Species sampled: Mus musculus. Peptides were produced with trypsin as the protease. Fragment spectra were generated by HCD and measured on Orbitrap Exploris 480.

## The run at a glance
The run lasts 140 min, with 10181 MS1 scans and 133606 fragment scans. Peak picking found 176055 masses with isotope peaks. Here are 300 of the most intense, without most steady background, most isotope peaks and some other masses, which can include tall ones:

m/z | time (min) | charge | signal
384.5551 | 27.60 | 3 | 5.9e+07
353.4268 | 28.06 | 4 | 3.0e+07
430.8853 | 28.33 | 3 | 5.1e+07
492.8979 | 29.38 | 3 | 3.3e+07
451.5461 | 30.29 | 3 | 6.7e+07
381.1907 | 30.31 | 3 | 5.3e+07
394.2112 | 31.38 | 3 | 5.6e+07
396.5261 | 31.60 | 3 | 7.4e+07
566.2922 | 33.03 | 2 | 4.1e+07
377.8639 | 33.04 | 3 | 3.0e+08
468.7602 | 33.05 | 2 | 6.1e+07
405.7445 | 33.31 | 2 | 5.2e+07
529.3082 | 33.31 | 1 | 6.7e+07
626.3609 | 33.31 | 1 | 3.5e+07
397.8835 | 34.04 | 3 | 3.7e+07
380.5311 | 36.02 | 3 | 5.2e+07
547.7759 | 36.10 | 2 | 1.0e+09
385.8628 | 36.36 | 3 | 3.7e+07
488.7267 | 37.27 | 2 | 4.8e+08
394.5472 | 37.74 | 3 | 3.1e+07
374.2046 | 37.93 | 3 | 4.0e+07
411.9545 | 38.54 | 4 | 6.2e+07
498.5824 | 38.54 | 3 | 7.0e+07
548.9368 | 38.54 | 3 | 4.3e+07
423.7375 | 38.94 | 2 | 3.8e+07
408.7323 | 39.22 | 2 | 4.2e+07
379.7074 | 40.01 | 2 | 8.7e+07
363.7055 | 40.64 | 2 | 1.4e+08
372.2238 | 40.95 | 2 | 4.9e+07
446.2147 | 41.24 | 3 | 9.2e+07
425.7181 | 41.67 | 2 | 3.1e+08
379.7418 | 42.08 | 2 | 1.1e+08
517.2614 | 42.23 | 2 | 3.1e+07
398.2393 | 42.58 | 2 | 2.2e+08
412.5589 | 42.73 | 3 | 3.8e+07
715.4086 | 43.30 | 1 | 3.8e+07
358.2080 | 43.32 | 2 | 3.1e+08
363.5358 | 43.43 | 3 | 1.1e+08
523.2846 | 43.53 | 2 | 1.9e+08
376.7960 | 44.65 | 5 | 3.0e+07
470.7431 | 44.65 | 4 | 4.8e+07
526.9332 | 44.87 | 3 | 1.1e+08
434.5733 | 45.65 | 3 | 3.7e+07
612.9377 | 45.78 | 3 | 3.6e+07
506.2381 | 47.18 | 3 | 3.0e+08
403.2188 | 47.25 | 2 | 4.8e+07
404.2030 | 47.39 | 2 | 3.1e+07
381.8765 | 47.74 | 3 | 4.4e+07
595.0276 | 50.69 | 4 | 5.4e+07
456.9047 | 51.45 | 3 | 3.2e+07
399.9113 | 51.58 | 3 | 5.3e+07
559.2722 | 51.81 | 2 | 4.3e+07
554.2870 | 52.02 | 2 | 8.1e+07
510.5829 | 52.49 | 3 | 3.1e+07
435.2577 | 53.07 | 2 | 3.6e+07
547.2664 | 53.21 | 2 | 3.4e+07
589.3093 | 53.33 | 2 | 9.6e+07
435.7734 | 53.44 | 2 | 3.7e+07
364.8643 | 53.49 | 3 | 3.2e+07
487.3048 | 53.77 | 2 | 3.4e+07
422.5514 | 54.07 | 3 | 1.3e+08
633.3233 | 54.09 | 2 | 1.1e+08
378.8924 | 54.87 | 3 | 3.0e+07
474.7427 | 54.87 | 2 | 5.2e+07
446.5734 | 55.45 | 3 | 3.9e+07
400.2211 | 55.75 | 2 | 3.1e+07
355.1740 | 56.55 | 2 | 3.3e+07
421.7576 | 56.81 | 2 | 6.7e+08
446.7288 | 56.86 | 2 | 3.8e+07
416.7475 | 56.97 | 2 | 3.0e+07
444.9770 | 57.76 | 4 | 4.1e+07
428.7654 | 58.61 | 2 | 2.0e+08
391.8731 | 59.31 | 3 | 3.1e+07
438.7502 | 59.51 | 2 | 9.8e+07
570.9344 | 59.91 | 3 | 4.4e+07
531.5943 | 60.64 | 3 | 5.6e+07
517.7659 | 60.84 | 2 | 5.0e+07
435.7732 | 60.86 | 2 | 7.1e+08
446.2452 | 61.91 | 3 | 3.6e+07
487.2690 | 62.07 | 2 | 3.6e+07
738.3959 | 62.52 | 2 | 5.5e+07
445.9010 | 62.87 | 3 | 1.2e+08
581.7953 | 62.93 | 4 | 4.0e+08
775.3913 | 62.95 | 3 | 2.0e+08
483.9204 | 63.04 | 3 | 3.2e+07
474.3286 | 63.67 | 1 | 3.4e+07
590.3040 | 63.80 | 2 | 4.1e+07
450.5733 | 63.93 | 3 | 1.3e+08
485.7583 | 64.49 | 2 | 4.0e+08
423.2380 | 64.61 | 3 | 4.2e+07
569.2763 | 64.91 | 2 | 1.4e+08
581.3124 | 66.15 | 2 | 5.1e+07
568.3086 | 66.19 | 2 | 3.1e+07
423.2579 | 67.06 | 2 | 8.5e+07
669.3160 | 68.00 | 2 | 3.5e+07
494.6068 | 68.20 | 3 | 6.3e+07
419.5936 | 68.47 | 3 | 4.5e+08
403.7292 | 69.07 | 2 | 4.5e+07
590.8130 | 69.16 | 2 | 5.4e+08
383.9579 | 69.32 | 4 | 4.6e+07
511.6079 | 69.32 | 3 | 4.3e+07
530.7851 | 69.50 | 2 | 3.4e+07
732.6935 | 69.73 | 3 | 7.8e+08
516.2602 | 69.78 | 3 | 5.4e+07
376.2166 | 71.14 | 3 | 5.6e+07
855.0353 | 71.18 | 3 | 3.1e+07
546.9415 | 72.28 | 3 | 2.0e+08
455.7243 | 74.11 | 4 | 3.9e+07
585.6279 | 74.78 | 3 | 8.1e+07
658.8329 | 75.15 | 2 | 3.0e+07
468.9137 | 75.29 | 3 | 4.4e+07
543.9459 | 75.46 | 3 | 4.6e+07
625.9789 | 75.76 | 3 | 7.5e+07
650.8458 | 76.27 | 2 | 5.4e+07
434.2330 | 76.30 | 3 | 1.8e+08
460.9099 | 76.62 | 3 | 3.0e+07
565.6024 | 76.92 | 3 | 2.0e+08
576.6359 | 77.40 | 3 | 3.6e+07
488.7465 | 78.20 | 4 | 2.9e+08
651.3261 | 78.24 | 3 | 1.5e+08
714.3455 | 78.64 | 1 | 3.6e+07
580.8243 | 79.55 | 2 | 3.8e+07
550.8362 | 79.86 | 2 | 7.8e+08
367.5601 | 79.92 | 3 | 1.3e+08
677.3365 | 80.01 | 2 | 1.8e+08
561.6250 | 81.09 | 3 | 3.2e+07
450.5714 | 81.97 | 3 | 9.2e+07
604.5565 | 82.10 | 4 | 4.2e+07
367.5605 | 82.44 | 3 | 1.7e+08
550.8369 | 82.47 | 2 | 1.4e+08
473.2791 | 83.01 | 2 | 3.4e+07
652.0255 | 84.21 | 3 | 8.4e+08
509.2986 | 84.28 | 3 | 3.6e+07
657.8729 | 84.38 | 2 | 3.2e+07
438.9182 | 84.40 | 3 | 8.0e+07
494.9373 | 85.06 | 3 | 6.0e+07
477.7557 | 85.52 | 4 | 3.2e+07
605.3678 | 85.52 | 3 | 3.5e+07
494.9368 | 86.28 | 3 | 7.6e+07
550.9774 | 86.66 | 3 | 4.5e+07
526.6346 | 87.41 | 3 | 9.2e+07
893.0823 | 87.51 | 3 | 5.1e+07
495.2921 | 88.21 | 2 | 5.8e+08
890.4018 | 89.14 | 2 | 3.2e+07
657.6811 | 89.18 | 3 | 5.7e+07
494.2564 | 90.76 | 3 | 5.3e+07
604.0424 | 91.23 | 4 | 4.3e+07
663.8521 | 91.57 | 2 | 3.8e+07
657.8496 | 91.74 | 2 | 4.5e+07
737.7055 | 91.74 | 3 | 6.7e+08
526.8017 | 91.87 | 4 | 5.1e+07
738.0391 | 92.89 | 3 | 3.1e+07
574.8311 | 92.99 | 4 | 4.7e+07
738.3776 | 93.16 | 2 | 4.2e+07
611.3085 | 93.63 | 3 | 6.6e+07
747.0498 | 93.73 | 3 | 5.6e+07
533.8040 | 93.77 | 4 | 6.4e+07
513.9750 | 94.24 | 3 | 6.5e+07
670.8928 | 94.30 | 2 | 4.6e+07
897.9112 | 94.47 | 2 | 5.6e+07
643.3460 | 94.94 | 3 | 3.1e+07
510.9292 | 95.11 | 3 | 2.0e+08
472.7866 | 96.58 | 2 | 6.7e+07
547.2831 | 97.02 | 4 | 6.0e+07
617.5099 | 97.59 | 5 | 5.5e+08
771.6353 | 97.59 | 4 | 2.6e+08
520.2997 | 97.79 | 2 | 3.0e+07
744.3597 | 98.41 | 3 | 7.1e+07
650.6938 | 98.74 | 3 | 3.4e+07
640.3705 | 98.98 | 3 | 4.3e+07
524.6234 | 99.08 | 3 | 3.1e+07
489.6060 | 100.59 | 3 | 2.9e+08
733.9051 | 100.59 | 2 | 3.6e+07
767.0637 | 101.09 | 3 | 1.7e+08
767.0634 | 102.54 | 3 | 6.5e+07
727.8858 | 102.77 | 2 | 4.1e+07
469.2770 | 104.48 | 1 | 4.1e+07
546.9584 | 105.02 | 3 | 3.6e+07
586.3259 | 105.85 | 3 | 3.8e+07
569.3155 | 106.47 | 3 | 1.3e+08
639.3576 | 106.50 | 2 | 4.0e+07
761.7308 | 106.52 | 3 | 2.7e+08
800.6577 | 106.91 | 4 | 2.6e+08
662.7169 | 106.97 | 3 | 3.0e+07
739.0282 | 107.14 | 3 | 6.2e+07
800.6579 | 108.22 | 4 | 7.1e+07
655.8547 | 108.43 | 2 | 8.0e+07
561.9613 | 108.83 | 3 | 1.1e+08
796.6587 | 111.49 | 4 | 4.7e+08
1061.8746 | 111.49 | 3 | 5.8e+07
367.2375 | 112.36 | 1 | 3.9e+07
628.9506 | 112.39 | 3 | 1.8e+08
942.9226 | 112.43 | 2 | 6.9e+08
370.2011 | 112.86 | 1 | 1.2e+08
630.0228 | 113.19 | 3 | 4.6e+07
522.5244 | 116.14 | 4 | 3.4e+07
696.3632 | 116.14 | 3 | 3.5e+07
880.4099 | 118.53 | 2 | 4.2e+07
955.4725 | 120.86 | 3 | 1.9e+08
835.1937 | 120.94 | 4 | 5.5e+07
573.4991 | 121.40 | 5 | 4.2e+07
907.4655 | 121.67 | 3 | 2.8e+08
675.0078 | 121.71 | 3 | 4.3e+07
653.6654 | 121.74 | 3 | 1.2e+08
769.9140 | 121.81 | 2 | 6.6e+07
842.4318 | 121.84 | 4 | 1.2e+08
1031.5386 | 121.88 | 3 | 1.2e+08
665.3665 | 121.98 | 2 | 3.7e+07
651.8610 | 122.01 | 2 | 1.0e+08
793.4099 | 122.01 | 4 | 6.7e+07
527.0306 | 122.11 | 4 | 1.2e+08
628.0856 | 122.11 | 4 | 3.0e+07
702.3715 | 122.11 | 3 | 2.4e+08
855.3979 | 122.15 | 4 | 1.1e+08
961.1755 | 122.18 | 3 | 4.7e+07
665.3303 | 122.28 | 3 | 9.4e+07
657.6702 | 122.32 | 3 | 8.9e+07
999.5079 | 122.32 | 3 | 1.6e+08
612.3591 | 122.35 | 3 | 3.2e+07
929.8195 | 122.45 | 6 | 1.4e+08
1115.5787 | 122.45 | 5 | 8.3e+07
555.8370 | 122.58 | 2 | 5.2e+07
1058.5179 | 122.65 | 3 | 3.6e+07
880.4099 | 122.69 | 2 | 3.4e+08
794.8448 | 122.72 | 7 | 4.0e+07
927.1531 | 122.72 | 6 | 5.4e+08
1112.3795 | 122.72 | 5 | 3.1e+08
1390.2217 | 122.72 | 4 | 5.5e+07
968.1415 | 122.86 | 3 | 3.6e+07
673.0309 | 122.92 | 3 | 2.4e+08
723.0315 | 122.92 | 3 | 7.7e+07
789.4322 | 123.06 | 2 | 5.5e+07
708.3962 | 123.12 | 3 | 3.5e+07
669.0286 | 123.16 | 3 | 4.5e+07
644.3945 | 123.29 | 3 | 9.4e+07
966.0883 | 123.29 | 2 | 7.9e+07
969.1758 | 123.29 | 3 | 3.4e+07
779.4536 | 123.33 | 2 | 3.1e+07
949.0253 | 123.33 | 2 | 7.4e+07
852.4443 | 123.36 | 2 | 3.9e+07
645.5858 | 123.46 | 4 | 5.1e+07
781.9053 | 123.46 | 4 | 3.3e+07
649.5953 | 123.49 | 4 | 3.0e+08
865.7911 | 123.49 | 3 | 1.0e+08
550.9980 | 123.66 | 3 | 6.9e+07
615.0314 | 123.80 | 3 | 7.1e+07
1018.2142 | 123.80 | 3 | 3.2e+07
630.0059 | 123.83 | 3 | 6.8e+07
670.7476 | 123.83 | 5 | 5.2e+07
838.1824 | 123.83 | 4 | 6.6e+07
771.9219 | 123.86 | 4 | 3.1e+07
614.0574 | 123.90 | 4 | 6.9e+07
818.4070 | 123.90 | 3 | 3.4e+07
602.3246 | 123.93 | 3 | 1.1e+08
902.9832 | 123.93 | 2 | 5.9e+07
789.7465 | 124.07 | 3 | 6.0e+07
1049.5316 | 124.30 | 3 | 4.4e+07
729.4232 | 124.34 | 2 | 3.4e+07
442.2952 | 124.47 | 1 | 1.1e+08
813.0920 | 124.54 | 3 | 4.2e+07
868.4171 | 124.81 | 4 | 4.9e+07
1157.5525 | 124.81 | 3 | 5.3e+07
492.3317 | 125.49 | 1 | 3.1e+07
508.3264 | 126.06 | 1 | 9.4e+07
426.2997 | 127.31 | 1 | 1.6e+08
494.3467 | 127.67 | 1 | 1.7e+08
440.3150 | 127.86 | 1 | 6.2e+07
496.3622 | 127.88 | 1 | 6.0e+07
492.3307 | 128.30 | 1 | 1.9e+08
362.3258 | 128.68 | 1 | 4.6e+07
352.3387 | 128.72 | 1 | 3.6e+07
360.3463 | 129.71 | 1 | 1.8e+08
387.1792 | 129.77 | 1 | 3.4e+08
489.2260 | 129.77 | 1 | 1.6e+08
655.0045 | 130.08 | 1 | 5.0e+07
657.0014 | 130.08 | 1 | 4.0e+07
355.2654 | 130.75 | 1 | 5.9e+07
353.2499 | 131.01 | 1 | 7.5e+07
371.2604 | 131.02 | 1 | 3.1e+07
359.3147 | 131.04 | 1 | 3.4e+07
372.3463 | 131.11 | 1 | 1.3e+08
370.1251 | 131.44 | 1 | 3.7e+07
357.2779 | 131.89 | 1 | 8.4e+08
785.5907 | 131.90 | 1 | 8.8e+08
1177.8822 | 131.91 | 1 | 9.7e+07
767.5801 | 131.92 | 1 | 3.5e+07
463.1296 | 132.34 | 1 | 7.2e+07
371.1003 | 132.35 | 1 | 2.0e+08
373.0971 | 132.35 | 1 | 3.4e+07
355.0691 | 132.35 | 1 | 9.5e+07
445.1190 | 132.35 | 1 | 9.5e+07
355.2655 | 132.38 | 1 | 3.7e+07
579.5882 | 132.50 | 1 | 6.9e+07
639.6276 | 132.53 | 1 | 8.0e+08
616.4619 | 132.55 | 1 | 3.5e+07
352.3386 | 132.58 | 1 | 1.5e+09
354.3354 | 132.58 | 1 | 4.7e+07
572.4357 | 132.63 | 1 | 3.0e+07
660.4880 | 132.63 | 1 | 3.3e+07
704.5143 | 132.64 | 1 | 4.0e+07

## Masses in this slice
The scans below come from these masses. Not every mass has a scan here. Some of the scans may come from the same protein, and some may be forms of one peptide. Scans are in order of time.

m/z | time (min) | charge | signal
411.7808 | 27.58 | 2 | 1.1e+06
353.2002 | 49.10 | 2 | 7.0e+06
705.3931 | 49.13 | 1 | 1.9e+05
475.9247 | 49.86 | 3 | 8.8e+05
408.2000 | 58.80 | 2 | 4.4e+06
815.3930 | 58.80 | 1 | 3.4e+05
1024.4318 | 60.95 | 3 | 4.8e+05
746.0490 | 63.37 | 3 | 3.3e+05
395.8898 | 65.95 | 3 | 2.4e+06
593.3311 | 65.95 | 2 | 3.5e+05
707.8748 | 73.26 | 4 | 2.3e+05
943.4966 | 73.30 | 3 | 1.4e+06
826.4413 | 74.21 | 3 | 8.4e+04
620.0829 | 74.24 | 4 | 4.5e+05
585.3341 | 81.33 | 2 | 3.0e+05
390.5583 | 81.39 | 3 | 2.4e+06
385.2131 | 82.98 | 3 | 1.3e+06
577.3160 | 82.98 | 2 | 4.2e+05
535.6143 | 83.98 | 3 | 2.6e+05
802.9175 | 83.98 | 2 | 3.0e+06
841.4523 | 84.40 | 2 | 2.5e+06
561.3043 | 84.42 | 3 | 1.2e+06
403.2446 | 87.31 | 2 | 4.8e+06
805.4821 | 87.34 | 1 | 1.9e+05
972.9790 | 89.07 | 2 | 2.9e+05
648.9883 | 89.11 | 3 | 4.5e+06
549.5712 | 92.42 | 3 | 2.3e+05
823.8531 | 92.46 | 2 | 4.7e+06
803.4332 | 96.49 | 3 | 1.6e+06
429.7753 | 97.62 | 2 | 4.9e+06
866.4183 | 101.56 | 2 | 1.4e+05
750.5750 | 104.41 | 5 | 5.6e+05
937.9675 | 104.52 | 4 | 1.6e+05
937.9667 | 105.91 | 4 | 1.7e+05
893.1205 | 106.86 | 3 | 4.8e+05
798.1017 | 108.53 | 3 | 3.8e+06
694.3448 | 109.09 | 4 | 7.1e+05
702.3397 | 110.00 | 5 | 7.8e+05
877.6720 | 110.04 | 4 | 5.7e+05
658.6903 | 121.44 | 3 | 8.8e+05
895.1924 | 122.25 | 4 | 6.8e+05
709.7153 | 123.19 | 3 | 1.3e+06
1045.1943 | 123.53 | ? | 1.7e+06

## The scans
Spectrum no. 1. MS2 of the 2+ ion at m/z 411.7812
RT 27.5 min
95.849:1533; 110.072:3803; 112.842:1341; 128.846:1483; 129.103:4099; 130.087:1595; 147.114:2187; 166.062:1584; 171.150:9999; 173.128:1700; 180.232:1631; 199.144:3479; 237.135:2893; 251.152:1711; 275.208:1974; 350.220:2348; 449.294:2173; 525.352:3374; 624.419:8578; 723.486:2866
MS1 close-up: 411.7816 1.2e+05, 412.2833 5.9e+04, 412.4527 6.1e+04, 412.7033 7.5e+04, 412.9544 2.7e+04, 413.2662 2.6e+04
Call: VVVHLKK
P(correct): 0.99
Protein: Dipeptidyl peptidase 1 (Ctsc, P97821)
Fragment assignments:
mz,ion
110.07,imm. H
129.10,y1-H2O
130.09,y1-NH3
147.11,y1
171.15,a2
199.14,b2
237.14,internal VH
251.15,internal HL
275.21,y2
350.22,internal VHL
525.35,y4
624.42,y5
723.49,y6

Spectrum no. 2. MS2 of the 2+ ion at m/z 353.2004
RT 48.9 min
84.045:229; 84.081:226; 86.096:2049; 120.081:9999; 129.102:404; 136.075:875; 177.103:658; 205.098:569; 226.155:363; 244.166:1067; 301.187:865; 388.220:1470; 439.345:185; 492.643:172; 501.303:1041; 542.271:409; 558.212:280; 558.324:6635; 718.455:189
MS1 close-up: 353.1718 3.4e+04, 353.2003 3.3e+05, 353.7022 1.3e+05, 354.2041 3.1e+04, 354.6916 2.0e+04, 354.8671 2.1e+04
Call: FGLSGPK
P(correct): 0.99
Protein: Periaxin (Prx, O55103)
Fragment assignments:
mz,ion
84.08,imm. K-NH3
86.10,imm. L/I
120.08,imm. F
129.10,y1-H2O
177.10,a2
205.10,b2
226.16,y2-H2O
244.17,y2
301.19,y3
388.22,y4
501.30,y5
558.32,y6

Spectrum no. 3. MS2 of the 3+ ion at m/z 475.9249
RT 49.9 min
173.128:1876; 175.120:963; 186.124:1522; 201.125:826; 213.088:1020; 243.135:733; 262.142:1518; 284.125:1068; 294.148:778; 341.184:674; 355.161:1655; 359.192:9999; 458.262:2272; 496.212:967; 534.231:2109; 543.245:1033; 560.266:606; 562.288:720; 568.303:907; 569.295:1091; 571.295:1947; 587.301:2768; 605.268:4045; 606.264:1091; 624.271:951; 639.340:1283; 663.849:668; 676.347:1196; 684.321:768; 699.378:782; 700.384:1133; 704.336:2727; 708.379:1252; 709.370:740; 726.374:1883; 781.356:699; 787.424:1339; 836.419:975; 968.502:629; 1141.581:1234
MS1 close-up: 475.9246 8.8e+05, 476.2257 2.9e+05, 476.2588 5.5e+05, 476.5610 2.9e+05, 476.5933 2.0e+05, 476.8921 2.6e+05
Call: VGKPGEASIEVPDK
P(correct): 0.99
Protein: Periaxin (Prx, O55103)
Fragment assignments:
mz,ion
173.13,internal SI-CO
186.12,internal GK
201.13,internal SI
213.09,internal PD
243.14,internal IE
262.14,y2
284.13,internal PGE
341.18,y3-H2O
355.16,internal PGEA
359.19,y3
458.26,y4
562.29,y11-H2O++
568.30,b6
569.30,y5-H2O
571.30,y11++
587.30,y5
639.34,b7
663.85,y13++
700.38,y6
708.38,b8-H2O
726.37,b8
787.42,y7
968.50,b10
1141.58,y11

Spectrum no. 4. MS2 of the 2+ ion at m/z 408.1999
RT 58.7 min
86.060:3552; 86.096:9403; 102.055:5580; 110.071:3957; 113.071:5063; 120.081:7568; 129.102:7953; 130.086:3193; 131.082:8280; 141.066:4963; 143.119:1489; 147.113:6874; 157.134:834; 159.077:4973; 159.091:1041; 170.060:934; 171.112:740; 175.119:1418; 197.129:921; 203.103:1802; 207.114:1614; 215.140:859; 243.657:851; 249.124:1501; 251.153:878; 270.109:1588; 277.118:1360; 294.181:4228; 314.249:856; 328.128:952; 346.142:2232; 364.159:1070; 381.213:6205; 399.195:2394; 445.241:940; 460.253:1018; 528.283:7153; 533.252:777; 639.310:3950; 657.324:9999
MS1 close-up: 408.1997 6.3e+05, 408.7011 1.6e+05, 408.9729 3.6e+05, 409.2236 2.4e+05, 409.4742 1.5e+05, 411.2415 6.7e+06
Call: GTEFSFK
P(correct): 0.98
Protein: Periaxin (Prx, O55103)
Fragment assignments:
mz,ion
102.06,imm. E
120.08,imm. F
129.10,y1-H2O
130.09,y1-NH3
131.08,a2
141.07,b2-H2O
147.11,y1
159.08,b2
249.12,internal EF-CO
270.11,b3-H2O
277.12,internal EF
294.18,y2
381.21,y3
399.20,precursor-H2O++
528.28,y4
639.31,y5-H2O
657.32,y5

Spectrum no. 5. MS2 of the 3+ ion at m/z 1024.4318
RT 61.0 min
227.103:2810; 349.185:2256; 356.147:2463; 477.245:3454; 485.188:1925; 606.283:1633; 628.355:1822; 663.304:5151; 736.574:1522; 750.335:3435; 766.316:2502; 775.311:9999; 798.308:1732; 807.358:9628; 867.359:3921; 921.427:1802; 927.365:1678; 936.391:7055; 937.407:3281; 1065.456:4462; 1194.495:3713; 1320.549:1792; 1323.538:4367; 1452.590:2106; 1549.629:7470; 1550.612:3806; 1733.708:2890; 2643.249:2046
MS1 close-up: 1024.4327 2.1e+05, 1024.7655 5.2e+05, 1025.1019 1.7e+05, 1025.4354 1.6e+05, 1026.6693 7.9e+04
Call: VGFSQSESVSGEGSPSPEEEEEGSGEGASSR
P(correct): 0.90
Protein: Periaxin (Prx, O55103)
Fragment assignments:
mz,ion
227.10,internal PE
349.19,y3
356.15,internal PEE
477.25,y5
485.19,internal PEEE
606.28,b6
663.30,y7
750.34,y8
766.32,y15-H2O++
775.31,y15++
807.36,y9
867.36,y17++
921.43,b9
936.39,y10
1065.46,y11
1194.50,y12
1320.55,b14-H2O
1323.54,y13
1452.59,y14
1549.63,y15
1733.71,y17

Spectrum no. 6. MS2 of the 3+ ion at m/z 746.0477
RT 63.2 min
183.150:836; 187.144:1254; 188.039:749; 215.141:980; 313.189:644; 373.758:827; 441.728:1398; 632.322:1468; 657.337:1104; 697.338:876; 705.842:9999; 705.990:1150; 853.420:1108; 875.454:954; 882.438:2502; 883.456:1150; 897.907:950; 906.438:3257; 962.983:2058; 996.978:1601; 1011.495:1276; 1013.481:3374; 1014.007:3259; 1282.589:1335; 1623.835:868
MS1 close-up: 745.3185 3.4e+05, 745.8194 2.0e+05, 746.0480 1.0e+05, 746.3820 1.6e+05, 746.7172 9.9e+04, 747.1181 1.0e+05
Call: LPTLGTGSRGEGVEPQGPEAQR
P(correct): 0.90
Protein: Periaxin (Prx, O55103)
Fragment assignments:
mz,ion
183.15,a2
441.73,y8++
657.34,y6
882.44,y8
906.44,y18++
962.98,y19++
1011.50,y9

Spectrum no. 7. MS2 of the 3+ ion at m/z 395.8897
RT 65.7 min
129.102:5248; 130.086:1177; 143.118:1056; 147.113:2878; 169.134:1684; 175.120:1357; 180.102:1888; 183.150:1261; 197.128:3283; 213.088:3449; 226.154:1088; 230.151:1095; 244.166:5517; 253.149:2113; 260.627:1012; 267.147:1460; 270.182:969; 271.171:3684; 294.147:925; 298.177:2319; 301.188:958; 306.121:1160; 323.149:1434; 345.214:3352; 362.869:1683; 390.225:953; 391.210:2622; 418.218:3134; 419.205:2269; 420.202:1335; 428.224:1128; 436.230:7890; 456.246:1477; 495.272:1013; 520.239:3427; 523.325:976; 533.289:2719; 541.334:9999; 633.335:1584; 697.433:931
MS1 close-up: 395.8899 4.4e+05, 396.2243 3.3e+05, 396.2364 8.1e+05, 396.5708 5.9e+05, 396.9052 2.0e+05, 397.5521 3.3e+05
Call: VPDIKLPEM(+15.99)K
P(correct): 0.99
Protein: Periaxin (Prx, O55103)
Fragment assignments:
mz,ion
129.10,y1-H2O
130.09,y1-NH3
147.11,y1
169.13,a2
197.13,b2
230.15,y2-CH4SO
260.63,y4++
294.15,y2
362.87,y9+++
456.25,y4-CH4SO
495.27,y8++
520.24,y4
633.34,y5

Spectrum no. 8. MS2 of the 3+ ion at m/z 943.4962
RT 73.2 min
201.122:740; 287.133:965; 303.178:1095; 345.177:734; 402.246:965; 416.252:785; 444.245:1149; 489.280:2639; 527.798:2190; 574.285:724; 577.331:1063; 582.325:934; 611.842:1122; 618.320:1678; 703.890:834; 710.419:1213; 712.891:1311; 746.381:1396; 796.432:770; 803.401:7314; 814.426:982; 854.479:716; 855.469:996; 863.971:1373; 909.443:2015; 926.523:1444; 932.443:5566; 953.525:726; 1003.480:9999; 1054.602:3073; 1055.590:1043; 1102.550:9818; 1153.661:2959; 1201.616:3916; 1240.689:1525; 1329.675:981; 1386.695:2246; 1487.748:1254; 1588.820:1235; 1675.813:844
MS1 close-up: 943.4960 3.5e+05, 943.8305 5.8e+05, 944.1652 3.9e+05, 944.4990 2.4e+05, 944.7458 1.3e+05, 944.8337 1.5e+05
Call: VTSGVKPSGLQVSTTGQVVAEGQESVQR
P(correct): 0.99
Protein: Periaxin (Prx, O55103)
Fragment assignments:
mz,ion
201.12,b2
287.13,internal TGQ
303.18,y2
345.18,b4
402.25,y3
416.25,a5
444.25,b5
489.28,y4
527.80,b11++
577.33,b12++
582.33,internal PSGLQV
611.84,b13-H2O++
618.32,y5
712.89,b15-H2O++
746.38,y6
803.40,y7
863.97,b18++
926.52,b10
932.44,y8
1003.48,y9
1102.55,y10
1153.66,b12
1201.62,y11
1240.69,b13
1329.68,y12
1386.70,y13
1487.75,y14
1675.81,y16

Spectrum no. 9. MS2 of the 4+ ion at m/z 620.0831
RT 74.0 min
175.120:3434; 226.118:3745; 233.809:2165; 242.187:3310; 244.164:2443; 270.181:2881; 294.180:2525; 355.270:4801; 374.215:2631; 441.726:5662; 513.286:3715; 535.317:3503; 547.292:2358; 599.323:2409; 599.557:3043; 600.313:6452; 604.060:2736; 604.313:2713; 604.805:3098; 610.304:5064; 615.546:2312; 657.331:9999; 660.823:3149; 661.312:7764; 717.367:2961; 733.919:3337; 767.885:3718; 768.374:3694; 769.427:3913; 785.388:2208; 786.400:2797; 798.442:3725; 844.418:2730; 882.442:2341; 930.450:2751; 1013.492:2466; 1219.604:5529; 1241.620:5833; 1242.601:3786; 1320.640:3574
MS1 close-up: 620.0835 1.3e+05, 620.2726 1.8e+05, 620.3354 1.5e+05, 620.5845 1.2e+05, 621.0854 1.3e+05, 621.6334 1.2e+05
Relative to scan 6, this peptide measures about 241.18 Da heavier. Recurring here: that scan's y6, y8 and y8++.
Call: LKLPTLGTGSRGEGVEPQGPEAQR
P(correct): 0.90
Protein: Periaxin (Prx, O55103)
Fragment assignments:
mz,ion
175.12,y1
242.19,b2
355.27,b3
374.22,y3
441.73,y8++
600.31,y5
657.33,y6
733.92,b15++
785.39,y7
798.44,b16++
882.44,y8
1013.49,y20++

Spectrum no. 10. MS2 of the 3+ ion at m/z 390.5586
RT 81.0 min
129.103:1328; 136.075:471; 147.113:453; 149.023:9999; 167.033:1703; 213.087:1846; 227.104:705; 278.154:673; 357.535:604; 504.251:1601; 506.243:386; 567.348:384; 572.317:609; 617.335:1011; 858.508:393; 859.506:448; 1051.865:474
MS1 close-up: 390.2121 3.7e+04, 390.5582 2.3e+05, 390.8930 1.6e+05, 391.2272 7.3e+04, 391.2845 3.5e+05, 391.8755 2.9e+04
Against scan 7, the neutral mass is about 15.99 Da lighter. Recurring here: scan 7's y1. Shifted by that mass, divided by the ion's charge: scan 7's y2 to 278.15, y4 to 504.25, y5 to 617.34, y9+++ to 357.54.
Call: VPDIKLPEMK
P(correct): 0.99
Protein: Periaxin (Prx, O55103)
Fragment assignments:
mz,ion
129.10,y1-H2O
147.11,y1
278.15,y2
357.54,y9+++
504.25,y4
617.34,y5
858.51,y7

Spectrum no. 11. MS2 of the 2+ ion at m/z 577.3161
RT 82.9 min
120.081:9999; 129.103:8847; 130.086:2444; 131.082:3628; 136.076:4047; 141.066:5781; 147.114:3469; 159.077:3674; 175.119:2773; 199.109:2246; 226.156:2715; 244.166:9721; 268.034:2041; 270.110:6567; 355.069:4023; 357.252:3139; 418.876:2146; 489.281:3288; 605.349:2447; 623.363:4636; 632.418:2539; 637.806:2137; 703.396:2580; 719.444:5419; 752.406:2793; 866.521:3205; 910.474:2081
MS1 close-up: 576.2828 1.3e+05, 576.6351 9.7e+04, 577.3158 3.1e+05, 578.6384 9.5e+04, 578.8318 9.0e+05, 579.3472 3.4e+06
Relative to scan 4, the neutral mass is about 338.23 Da heavier. Recurring here: scan 4's b2 and y1. Shifted by that mass: that scan's y2 to 632.42 (y5 here), y3 to 719.44 (y6 here), y4 to 866.52 (y7 here).
Call: GTEFSFKLPK
P(correct): 0.99
Protein: Periaxin (Prx, O55103)
Fragment assignments:
mz,ion
120.08,imm. F
129.10,y1-H2O
130.09,y1-NH3
131.08,a2
141.07,b2-H2O
147.11,y1
159.08,b2
226.16,y2-H2O
244.17,y2
270.11,b3-H2O
357.25,y3
489.28,y8-H2O++
632.42,y5
719.44,y6
866.52,y7
910.47,b8

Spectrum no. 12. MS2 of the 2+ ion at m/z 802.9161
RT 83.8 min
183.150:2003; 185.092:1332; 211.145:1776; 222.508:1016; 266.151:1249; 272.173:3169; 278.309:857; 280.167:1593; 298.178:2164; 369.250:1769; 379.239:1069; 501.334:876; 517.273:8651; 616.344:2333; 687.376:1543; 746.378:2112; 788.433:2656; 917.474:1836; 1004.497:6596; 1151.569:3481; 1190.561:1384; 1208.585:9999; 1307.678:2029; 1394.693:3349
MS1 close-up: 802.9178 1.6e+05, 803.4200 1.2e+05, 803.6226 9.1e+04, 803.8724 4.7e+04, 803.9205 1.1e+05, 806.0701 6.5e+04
Call: LPSVGFSETAVPGSTR
P(correct): 0.99
Protein: Periaxin (Prx, O55103)
Fragment assignments:
mz,ion
183.15,a2
185.09,internal PS
211.15,b2
280.17,b3-H2O
298.18,b3
379.24,b4-H2O
517.27,y5
616.34,y6
687.38,y7
746.38,y15++
788.43,y8
917.47,y9
1004.50,y10
1151.57,y11
1190.56,y12-H2O
1208.59,y12
1307.68,y13
1394.69,y14

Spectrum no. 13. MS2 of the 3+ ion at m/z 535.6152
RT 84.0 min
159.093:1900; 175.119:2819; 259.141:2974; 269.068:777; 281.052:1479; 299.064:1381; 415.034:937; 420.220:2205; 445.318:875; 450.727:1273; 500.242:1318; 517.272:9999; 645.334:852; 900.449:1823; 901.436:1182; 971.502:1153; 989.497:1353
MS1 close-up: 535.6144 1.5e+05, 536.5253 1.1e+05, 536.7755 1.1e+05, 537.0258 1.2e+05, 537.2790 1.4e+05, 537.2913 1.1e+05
Call: LPSVGFSETAVPGSTR
P(correct): 0.90
Protein: Periaxin (Prx, O55103)
Fragment assignments:
mz,ion
175.12,y1
259.14,y5++
420.22,y4
450.73,y9-NH3++
500.24,y5-NH3
517.27,y5
645.33,y13-H2O++
900.45,b9-H2O
989.50,b10

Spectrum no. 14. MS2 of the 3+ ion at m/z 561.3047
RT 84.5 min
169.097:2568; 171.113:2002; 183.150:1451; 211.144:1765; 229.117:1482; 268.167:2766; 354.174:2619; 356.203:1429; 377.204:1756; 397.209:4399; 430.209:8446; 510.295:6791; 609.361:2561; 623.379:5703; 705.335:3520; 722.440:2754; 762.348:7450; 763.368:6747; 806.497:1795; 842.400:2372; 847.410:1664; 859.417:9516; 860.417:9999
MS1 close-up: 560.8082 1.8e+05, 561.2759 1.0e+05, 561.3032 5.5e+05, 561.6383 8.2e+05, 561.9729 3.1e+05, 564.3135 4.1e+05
Call: IPAVELVTPGAQETEK
P(correct): 0.99
Protein: Periaxin (Prx, O55103)
Fragment assignments:
mz,ion
169.10,internal PA
171.11,internal AV
183.15,a2
211.14,b2
229.12,internal VE
268.17,internal PAV
354.17,internal PGAQ
377.20,y3
397.21,internal PAVE
430.21,y8++
510.30,b5
609.36,internal PAVELV
623.38,b6
705.34,y6
722.44,b7
762.35,y7
842.40,y8-NH3
859.42,y8
860.42,y8 13C

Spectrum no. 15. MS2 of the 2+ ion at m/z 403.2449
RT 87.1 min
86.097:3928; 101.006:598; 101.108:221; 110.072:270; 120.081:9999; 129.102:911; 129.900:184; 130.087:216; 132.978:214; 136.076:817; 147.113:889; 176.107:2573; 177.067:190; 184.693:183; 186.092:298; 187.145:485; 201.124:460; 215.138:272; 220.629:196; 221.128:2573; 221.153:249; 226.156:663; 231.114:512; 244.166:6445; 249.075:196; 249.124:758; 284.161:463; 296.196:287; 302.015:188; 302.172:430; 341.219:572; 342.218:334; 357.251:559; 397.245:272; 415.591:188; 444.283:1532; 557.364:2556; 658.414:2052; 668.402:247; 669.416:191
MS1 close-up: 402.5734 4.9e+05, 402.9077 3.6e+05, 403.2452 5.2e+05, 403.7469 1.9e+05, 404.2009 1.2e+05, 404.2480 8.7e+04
Call: FTISLPK
P(correct): 0.99
Protein: Periaxin (Prx, O55103)
Fragment assignments:
mz,ion
86.10,imm. L/I
101.11,imm. K
120.08,imm. F
129.10,y1-H2O
130.09,y1-NH3
147.11,y1
187.15,internal TI-CO
201.12,internal IS
215.14,internal TI
221.13,a2
226.16,y2-H2O
231.11,b2-H2O
244.17,y2
249.12,b2
284.16,internal TIS-H2O
302.17,internal TIS
357.25,y3
444.28,y4
557.36,y5
658.41,y6

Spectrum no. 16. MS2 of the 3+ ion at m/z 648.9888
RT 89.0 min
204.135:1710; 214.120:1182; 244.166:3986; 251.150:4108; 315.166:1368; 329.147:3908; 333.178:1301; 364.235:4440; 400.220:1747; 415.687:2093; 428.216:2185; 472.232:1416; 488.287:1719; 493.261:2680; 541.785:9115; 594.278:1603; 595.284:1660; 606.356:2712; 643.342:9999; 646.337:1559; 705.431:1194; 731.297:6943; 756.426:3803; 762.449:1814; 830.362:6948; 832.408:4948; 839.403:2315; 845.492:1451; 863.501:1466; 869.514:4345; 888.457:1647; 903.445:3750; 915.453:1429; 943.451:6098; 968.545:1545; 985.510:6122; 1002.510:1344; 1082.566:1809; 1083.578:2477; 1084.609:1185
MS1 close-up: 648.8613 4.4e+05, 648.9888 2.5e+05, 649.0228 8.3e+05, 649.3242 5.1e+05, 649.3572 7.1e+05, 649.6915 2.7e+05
Call: GRDSEADVLVAGEAELEGK
P(correct): 0.90
Protein: Periaxin (Prx, O55103)
Fragment assignments:
mz,ion
204.14,y2
315.17,y3-H2O
329.15,internal AGEA
333.18,y3
415.69,b8++
472.23,b9++
646.34,y6
731.30,b7
830.36,b8
832.41,y8
903.45,y9
915.45,a9
943.45,b9
1002.51,y10

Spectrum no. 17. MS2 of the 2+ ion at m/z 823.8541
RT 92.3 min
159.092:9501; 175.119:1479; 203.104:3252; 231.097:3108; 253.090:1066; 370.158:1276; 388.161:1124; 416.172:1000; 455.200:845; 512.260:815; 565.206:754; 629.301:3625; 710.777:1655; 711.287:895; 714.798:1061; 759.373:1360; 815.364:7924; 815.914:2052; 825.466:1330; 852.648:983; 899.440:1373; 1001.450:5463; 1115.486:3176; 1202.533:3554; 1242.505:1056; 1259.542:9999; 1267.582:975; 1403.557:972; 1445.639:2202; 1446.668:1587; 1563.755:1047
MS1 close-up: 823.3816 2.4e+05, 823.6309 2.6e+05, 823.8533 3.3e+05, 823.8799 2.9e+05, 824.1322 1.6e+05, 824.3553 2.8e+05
Call: NSWGSNWGESGYFR
P(correct): 0.99
Protein: Dipeptidyl peptidase 1 (Ctsc, P97821)
Fragment assignments:
mz,ion
159.09,imm. W
175.12,y1
370.16,b3-H2O
388.16,b3
629.30,y5
714.80,y12-NH3++
815.36,y7
1001.45,y8
1115.49,y9
1202.53,y10
1242.51,y11-NH3
1259.54,y11
1445.64,y12

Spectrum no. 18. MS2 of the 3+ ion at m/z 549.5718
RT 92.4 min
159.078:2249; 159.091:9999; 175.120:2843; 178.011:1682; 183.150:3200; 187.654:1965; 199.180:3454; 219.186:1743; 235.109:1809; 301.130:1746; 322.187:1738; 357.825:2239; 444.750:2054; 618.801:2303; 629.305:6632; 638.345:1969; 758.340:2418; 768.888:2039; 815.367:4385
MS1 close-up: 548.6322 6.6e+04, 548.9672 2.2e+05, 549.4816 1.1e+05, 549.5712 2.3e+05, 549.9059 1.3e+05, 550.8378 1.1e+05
Same neutral mass as scan 17, at another charge and at about the same time. Shared peaks include that scan's y1, y5 and y7.
Call: NSWGSNWGESGYFR
P(correct): 0.90
Protein: Dipeptidyl peptidase 1 (Ctsc, P97821)
Fragment assignments:
mz,ion
159.09,imm. W
175.12,y1
301.13,internal NW
322.19,y2
629.31,y5
758.34,y6
815.37,y7

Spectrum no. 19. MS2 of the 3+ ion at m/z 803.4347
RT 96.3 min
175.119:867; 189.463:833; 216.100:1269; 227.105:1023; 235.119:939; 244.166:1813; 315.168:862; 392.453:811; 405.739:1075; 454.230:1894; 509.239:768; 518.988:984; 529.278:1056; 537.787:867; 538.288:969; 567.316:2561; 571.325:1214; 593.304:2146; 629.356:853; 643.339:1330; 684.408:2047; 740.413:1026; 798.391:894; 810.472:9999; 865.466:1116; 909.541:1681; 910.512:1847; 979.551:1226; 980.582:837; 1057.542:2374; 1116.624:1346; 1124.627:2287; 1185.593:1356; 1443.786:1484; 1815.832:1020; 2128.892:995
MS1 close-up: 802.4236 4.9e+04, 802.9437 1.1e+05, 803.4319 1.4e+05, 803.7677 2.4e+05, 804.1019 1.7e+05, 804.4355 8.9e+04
Call: VSDIRLPEM(+15.99)QVSQVPEVQLPK
P(correct): 0.90
Protein: Periaxin (Prx, O55103)
Fragment assignments:
mz,ion
216.10,internal SQ
227.11,internal PE
244.17,y2
315.17,internal QVS
405.74,y7++
454.23,internal QVPE
529.28,b9++
567.32,internal PEVQL
571.33,b5
593.30,b10++
684.41,b6
810.47,y7
909.54,y8
910.51,b8
1057.54,b9
1124.63,y10
1185.59,b10

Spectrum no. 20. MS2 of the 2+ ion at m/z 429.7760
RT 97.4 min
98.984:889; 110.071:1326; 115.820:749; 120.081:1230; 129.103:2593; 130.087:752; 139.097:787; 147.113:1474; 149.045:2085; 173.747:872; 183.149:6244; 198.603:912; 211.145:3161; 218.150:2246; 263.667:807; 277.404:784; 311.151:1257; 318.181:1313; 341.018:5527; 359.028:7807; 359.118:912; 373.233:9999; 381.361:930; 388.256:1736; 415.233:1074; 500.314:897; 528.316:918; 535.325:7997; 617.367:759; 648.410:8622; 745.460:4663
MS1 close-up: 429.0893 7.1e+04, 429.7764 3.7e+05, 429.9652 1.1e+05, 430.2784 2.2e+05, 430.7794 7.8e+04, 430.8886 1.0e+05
Call: LPLFGLAK
P(correct): 0.99
Protein: Periaxin (Prx, O55103)
Fragment assignments:
mz,ion
120.08,imm. F
129.10,y1-H2O
130.09,y1-NH3
147.11,y1
183.15,a2
211.15,b2
218.15,y2
318.18,internal LFG
373.23,y7++
388.26,y4
415.23,internal PLFG
528.32,b5
535.33,y5
648.41,y6
745.46,y7

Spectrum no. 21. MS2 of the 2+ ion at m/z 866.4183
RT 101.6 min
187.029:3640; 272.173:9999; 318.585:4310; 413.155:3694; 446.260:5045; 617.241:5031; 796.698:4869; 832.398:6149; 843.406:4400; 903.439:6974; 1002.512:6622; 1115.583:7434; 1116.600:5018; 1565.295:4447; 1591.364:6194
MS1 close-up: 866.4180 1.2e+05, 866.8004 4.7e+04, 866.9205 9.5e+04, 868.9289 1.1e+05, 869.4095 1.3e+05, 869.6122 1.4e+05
Relative to scan 16, the neutral mass is about 213.12 Da lighter. Recurring here: that scan's y8, y9 and y10. Shifted by that mass: scan 16's b8 to 617.24 (b6 here).
Call: DSEADVLVAGEAELEGK
P(correct): 0.90
Protein: Periaxin (Prx, O55103)
Fragment assignments:
mz,ion
446.26,y4
617.24,b6
832.40,y8
903.44,y9
1002.51,y10
1115.58,y11

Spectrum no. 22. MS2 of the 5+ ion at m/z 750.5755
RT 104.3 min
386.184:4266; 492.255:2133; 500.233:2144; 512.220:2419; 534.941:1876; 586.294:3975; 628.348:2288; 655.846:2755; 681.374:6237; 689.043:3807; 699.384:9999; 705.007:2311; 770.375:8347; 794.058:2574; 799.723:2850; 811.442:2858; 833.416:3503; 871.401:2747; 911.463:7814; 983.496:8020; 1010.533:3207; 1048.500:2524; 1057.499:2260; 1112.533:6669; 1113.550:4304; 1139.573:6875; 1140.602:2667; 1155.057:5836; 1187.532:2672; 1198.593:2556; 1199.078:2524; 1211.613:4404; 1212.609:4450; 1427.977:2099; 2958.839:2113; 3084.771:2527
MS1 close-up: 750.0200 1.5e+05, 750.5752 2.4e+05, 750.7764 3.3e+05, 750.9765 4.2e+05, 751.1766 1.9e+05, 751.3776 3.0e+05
Call: TFHLSLPDVELTSPVSSHAEYQVVEGDGDGGHKLK
P(correct): 0.90
Protein: Periaxin (Prx, O55103)
Fragment assignments:
mz,ion
386.18,b3
492.26,y10++
586.29,b5
655.85,y13++
681.37,b6-H2O
699.38,b6
705.01,y20+++
770.38,y22+++
811.44,y8
911.46,b8
983.50,y10
1010.53,b9
1048.50,y20-NH3++
1112.53,y11
1139.57,b10
1155.06,y22++
1198.59,y23++
1211.61,y12
1212.61,y12 13C

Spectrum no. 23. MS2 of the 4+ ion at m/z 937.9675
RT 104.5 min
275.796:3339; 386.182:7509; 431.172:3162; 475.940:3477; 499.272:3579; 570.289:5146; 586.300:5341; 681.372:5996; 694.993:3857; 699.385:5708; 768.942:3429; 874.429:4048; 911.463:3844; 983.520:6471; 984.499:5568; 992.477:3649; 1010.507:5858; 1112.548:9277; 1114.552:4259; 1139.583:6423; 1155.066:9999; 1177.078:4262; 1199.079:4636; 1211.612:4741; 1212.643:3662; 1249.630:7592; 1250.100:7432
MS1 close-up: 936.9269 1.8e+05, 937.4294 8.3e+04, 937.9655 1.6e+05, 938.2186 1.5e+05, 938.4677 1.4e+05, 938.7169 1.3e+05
The same neutral mass as scan 22, in a different charge state and at about the same time. Recurring here: scan 22's b3, b5, b6, b8, b10, y11, y12 and y22++.
Call: TFHLSLPDVELTSPVSSHAEYQVVEGDGDGGHKLK
P(correct): 0.90
Protein: Periaxin (Prx, O55103)
Fragment assignments:
mz,ion
386.18,b3
499.27,b4
570.29,b10++
586.30,b5
681.37,b6-H2O
699.39,b6
911.46,b8
1112.55,y11
1139.58,b10
1155.07,y22++
1211.61,y12

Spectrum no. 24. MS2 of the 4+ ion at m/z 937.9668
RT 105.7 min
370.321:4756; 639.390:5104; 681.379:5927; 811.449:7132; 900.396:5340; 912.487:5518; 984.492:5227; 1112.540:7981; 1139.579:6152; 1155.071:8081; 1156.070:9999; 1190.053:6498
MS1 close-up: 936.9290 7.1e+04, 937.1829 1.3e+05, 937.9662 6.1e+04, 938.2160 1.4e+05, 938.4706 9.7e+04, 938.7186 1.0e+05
Same precursor as scan 23. Recurring here: that scan's b10, y11 and y22++.
Call: TFHLSLPDVELTSPVSSHAEYQVVEGDGDGGHKLK
P(correct): 0.60
Protein: Periaxin (Prx, O55103), if the peptide is right
Fragment assignments:
mz,ion
639.39,y6
681.38,b6-H2O
811.45,y8
1112.54,y11
1139.58,b10
1155.07,y22++
1156.07,b21++
1190.05,y23-NH3++

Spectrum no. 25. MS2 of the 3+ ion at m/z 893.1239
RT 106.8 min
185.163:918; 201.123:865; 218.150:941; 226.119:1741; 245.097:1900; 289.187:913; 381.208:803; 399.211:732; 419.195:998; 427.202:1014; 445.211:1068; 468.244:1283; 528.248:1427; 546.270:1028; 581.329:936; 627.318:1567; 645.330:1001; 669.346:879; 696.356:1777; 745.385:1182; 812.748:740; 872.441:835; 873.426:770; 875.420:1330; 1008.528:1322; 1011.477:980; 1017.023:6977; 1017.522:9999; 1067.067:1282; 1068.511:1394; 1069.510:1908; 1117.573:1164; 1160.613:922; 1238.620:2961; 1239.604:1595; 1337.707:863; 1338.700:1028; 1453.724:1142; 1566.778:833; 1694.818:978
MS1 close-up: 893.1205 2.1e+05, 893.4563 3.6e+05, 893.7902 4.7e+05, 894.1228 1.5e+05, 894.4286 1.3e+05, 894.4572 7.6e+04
Call: M(+15.99)PTVTVPQLELDVGLGHEAQAGEAAK
P(correct): 0.90
Protein: Periaxin (Prx, O55103)
Fragment assignments:
mz,ion
201.12,y2-NH3
218.15,y2
226.12,internal PQ
245.10,b2
289.19,y3
427.20,b4-H2O
445.21,b4
468.24,internal PQLE
528.25,b5-H2O
546.27,b5
581.33,b6-CH4SO
627.32,b6-H2O
645.33,b6
669.35,y14++
696.36,internal PQLELD
745.39,y8
1011.48,y10
1017.02,y20++
1017.52,y20++ 13C
1068.51,y11
1238.62,y13
1337.71,y14
1338.70,y14 13C
1694.82,y17

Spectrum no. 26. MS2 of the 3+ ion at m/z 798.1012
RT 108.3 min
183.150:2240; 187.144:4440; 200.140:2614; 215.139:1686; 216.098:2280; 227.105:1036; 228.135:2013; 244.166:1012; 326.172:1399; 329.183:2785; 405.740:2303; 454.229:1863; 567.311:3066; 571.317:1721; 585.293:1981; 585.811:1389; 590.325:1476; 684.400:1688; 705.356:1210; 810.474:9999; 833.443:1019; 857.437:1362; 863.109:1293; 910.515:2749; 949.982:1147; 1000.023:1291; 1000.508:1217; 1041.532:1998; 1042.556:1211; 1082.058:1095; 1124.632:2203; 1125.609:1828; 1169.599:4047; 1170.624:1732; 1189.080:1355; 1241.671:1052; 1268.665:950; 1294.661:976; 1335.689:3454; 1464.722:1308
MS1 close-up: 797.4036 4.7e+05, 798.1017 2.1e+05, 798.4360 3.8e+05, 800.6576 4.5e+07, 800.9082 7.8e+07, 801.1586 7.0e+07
Compared with scan 19, this peptide measures about 16.00 Da lighter. The peaks in common include that scan's b5, b6, y2, y7, y7++ and y10. Moved by the same mass, divided by the ion's charge: scan 19's b9 to 1041.53, b10 to 1169.60, b10++ to 585.29.
Call: VSDIRLPEMQVSQVPEVQLPK
P(correct): 0.90
Protein: Periaxin (Prx, O55103)
Fragment assignments:
mz,ion
244.17,y2
326.17,internal VPE
405.74,y7++
454.23,internal QVPE
567.31,internal PEVQL
571.32,b5
585.29,b10++
684.40,b6
810.47,y7
1041.53,b9
1124.63,y10
1169.60,b10
1268.67,b11

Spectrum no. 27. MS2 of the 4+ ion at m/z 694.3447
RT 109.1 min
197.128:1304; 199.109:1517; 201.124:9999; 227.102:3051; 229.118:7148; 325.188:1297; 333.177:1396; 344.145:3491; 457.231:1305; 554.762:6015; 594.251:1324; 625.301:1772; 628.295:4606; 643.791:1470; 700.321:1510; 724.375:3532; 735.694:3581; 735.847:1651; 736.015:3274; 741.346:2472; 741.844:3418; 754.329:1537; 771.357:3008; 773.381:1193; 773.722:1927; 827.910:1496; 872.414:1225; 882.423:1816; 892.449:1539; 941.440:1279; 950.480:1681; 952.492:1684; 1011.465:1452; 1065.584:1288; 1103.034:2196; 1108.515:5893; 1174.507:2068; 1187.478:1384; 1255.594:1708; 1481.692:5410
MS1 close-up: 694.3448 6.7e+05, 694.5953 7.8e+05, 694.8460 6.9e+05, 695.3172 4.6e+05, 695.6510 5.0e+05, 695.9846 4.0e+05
Call: LDLDLPVQHYVPEFPEKEYEGEK
P(correct): 0.99
Protein: Serine beta-lactamase-like protein LACTB, mitochondrial (Lactb, Q9EP89)
Fragment assignments:
mz,ion
197.13,internal PV
199.11,internal PE-CO
201.12,a2
227.10,internal PE
229.12,b2
325.19,internal PVQ
333.18,y3
344.15,internal DLD
457.23,b4
554.76,y9++
628.30,y10++
724.38,internal PVQHYV
735.69,y18+++
741.35,y12++
741.84,y12++ 13C
754.33,y6
773.38,y19+++
773.72,y19+++ 13C
872.41,y14++
882.42,y7
1011.47,y8
1103.03,y18++
1108.52,y9
1255.59,y10
1481.69,y12

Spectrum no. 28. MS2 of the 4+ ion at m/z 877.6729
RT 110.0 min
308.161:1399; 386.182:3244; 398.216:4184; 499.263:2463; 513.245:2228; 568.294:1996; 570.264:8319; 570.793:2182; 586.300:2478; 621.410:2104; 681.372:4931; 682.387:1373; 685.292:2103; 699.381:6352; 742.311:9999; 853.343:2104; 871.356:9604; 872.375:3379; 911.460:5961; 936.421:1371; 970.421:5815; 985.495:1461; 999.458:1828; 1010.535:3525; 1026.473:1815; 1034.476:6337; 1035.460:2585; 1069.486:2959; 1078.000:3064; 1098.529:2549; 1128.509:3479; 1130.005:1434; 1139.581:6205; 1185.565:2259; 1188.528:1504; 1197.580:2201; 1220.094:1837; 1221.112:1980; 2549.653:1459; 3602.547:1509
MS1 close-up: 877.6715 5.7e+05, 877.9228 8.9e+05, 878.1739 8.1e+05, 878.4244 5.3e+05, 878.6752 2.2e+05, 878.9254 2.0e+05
Against scan 23, the neutral mass is about 241.18 Da lighter. The peaks in common include scan 23's b3, b4, b5, b6, b8 and b10. Shifted by that mass, divided by the ion's charge: scan 23's y11 to 871.36 (y9 here), y12 to 970.42 (y10 here), y22++ to 1034.48 (y20++ here).
Call: TFHLSLPDVELTSPVSSHAEYQVVEGDGDGGHK
P(correct): 0.99
Protein: Periaxin (Prx, O55103)
Fragment assignments:
mz,ion
386.18,b3
398.22,y4
499.26,b4
513.25,y5
568.29,b5-H2O
570.26,y6
586.30,b5
681.37,b6-H2O
685.29,y7
699.38,b6
742.31,y8
853.34,y9-H2O
871.36,y9
911.46,b8
936.42,y18++
970.42,y10
1010.54,b9
1034.48,y20++
1069.49,y11
1078.00,y21++
1128.51,y22++
1139.58,b10
1220.09,b22++

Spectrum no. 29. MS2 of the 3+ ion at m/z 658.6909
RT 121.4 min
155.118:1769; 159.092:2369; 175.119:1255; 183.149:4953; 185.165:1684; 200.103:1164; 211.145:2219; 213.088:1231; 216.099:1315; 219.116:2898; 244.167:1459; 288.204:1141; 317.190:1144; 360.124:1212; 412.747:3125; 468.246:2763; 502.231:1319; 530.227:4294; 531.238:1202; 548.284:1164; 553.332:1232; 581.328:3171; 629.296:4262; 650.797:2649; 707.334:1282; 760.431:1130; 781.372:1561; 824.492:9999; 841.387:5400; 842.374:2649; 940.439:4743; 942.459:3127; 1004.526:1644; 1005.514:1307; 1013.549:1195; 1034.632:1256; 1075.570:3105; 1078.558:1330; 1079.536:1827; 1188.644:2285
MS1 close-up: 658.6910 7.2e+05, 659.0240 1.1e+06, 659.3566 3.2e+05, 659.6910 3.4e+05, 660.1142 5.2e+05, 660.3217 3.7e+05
Call: VPDM(+15.99)AVPDVPLPELQLPK
P(correct): 0.90
Protein: Periaxin (Prx, O55103)
Fragment assignments:
mz,ion
244.17,y2
360.12,internal PDM(+15.99)
412.75,y7++
468.25,internal PELQ
502.23,a5
530.23,b5
581.33,internal PELQL
629.30,b6
824.49,y7
841.39,b8
940.44,b9
1034.63,y9

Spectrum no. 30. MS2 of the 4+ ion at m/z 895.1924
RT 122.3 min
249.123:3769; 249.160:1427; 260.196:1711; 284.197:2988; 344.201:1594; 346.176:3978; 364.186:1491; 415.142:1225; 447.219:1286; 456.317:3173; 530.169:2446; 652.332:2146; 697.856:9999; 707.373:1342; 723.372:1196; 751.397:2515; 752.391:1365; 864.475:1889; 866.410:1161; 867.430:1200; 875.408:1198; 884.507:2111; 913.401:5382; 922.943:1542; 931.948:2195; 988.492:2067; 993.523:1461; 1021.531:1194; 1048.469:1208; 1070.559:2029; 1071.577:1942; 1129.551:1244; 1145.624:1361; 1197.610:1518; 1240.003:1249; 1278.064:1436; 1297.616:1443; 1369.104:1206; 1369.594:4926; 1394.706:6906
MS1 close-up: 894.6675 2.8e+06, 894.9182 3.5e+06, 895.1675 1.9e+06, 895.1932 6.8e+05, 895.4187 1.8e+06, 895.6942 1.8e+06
Call: KLDTAYDELGNSGHFTLIYNQGFEIVLNDYK
P(correct): 0.90
Protein: Dipeptidyl peptidase 1 (Ctsc, P97821)
Fragment assignments:
mz,ion
652.33,y5
751.40,y6
864.48,y7
866.41,b16-H2O++
875.41,b16++
922.94,b17-H2O++
931.95,b17++
988.49,b18++
993.52,y8
1197.61,y10

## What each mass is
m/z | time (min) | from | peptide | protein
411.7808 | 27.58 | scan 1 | VVVHLKK | Ctsc
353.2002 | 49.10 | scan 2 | FGLSGPK | Prx
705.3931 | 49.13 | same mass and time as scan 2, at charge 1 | FGLSGPK | Prx
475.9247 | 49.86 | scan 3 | VGKPGEASIEVPDK | Prx
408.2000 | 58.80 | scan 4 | GTEFSFK | Prx
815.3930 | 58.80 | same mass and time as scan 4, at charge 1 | GTEFSFK | Prx
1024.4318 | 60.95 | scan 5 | VGFSQSESVSGEGSPSPEEEEEGSGEGASSR | Prx
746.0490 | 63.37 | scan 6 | LPTLGTGSRGEGVEPQGPEAQR | Prx
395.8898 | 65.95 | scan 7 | VPDIKLPEM(+15.99)K | Prx
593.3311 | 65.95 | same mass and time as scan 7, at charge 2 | VPDIKLPEM(+15.99)K | Prx
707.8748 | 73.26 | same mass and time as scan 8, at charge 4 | VTSGVKPSGLQVSTTGQVVAEGQESVQR | Prx
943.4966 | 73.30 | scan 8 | VTSGVKPSGLQVSTTGQVVAEGQESVQR | Prx
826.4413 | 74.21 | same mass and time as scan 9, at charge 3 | LKLPTLGTGSRGEGVEPQGPEAQR | Prx
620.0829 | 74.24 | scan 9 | LKLPTLGTGSRGEGVEPQGPEAQR | Prx
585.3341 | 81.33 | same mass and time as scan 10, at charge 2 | VPDIKLPEMK | Prx
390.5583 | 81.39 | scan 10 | VPDIKLPEMK | Prx
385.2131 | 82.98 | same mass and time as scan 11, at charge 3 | GTEFSFKLPK | Prx
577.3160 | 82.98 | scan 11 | GTEFSFKLPK | Prx
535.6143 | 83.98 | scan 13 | LPSVGFSETAVPGSTR | Prx
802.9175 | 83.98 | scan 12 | LPSVGFSETAVPGSTR | Prx
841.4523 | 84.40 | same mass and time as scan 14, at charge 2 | IPAVELVTPGAQETEK | Prx
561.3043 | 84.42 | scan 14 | IPAVELVTPGAQETEK | Prx
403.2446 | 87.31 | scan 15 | FTISLPK | Prx
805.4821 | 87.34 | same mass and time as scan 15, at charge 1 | FTISLPK | Prx
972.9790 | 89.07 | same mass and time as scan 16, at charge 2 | GRDSEADVLVAGEAELEGK | Prx
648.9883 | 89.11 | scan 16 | GRDSEADVLVAGEAELEGK | Prx
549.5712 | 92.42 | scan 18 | NSWGSNWGESGYFR | Ctsc
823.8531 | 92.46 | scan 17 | NSWGSNWGESGYFR | Ctsc
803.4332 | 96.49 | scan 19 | VSDIRLPEM(+15.99)QVSQVPEVQLPK | Prx
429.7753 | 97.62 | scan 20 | LPLFGLAK | Prx
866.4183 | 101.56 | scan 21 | DSEADVLVAGEAELEGK | Prx
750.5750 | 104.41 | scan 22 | TFHLSLPDVELTSPVSSHAEYQVVEGDGDGGHKLK | Prx
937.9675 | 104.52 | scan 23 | TFHLSLPDVELTSPVSSHAEYQVVEGDGDGGHKLK | Prx
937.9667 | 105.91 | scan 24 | TFHLSLPDVELTSPVSSHAEYQVVEGDGDGGHKLK (uncertain) | Prx, if the peptide is right
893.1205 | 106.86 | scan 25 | M(+15.99)PTVTVPQLELDVGLGHEAQAGEAAK | Prx
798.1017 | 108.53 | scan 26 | VSDIRLPEMQVSQVPEVQLPK | Prx
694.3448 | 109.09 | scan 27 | LDLDLPVQHYVPEFPEKEYEGEK | Lactb
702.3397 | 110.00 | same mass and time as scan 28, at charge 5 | TFHLSLPDVELTSPVSSHAEYQVVEGDGDGGHK | Prx
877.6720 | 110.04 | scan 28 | TFHLSLPDVELTSPVSSHAEYQVVEGDGDGGHK | Prx
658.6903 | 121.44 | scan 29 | VPDM(+15.99)AVPDVPLPELQLPK | Prx
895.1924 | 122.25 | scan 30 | KLDTAYDELGNSGHFTLIYNQGFEIVLNDYK | Ctsc
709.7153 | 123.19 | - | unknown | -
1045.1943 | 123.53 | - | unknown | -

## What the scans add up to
- Scans 1, 17, 18 and 30: 3 peptides of Dipeptidyl peptidase 1 (Ctsc, P97821). These scans cover residues 64-100 and 426-439 of its 462 residues.
- Scans 2, 3, 4, 5, 6, 7, 8, 9, 10, 11, 12, 13, 14, 15, 16, 19, 20, 21, 22, 23, 25, 26, 28 and 29: 20 peptides of Periaxin (Prx, O55103). These scans cover residues 666-675, 684-722, 746-755, 764-777, 884-890, 910-916, 976-994, 1042-1085, 1149-1174, 1181-1239, 1242-1249, 1270-1300 and 1367-1382 of its 1391 residues. Scan 24 may belong here too.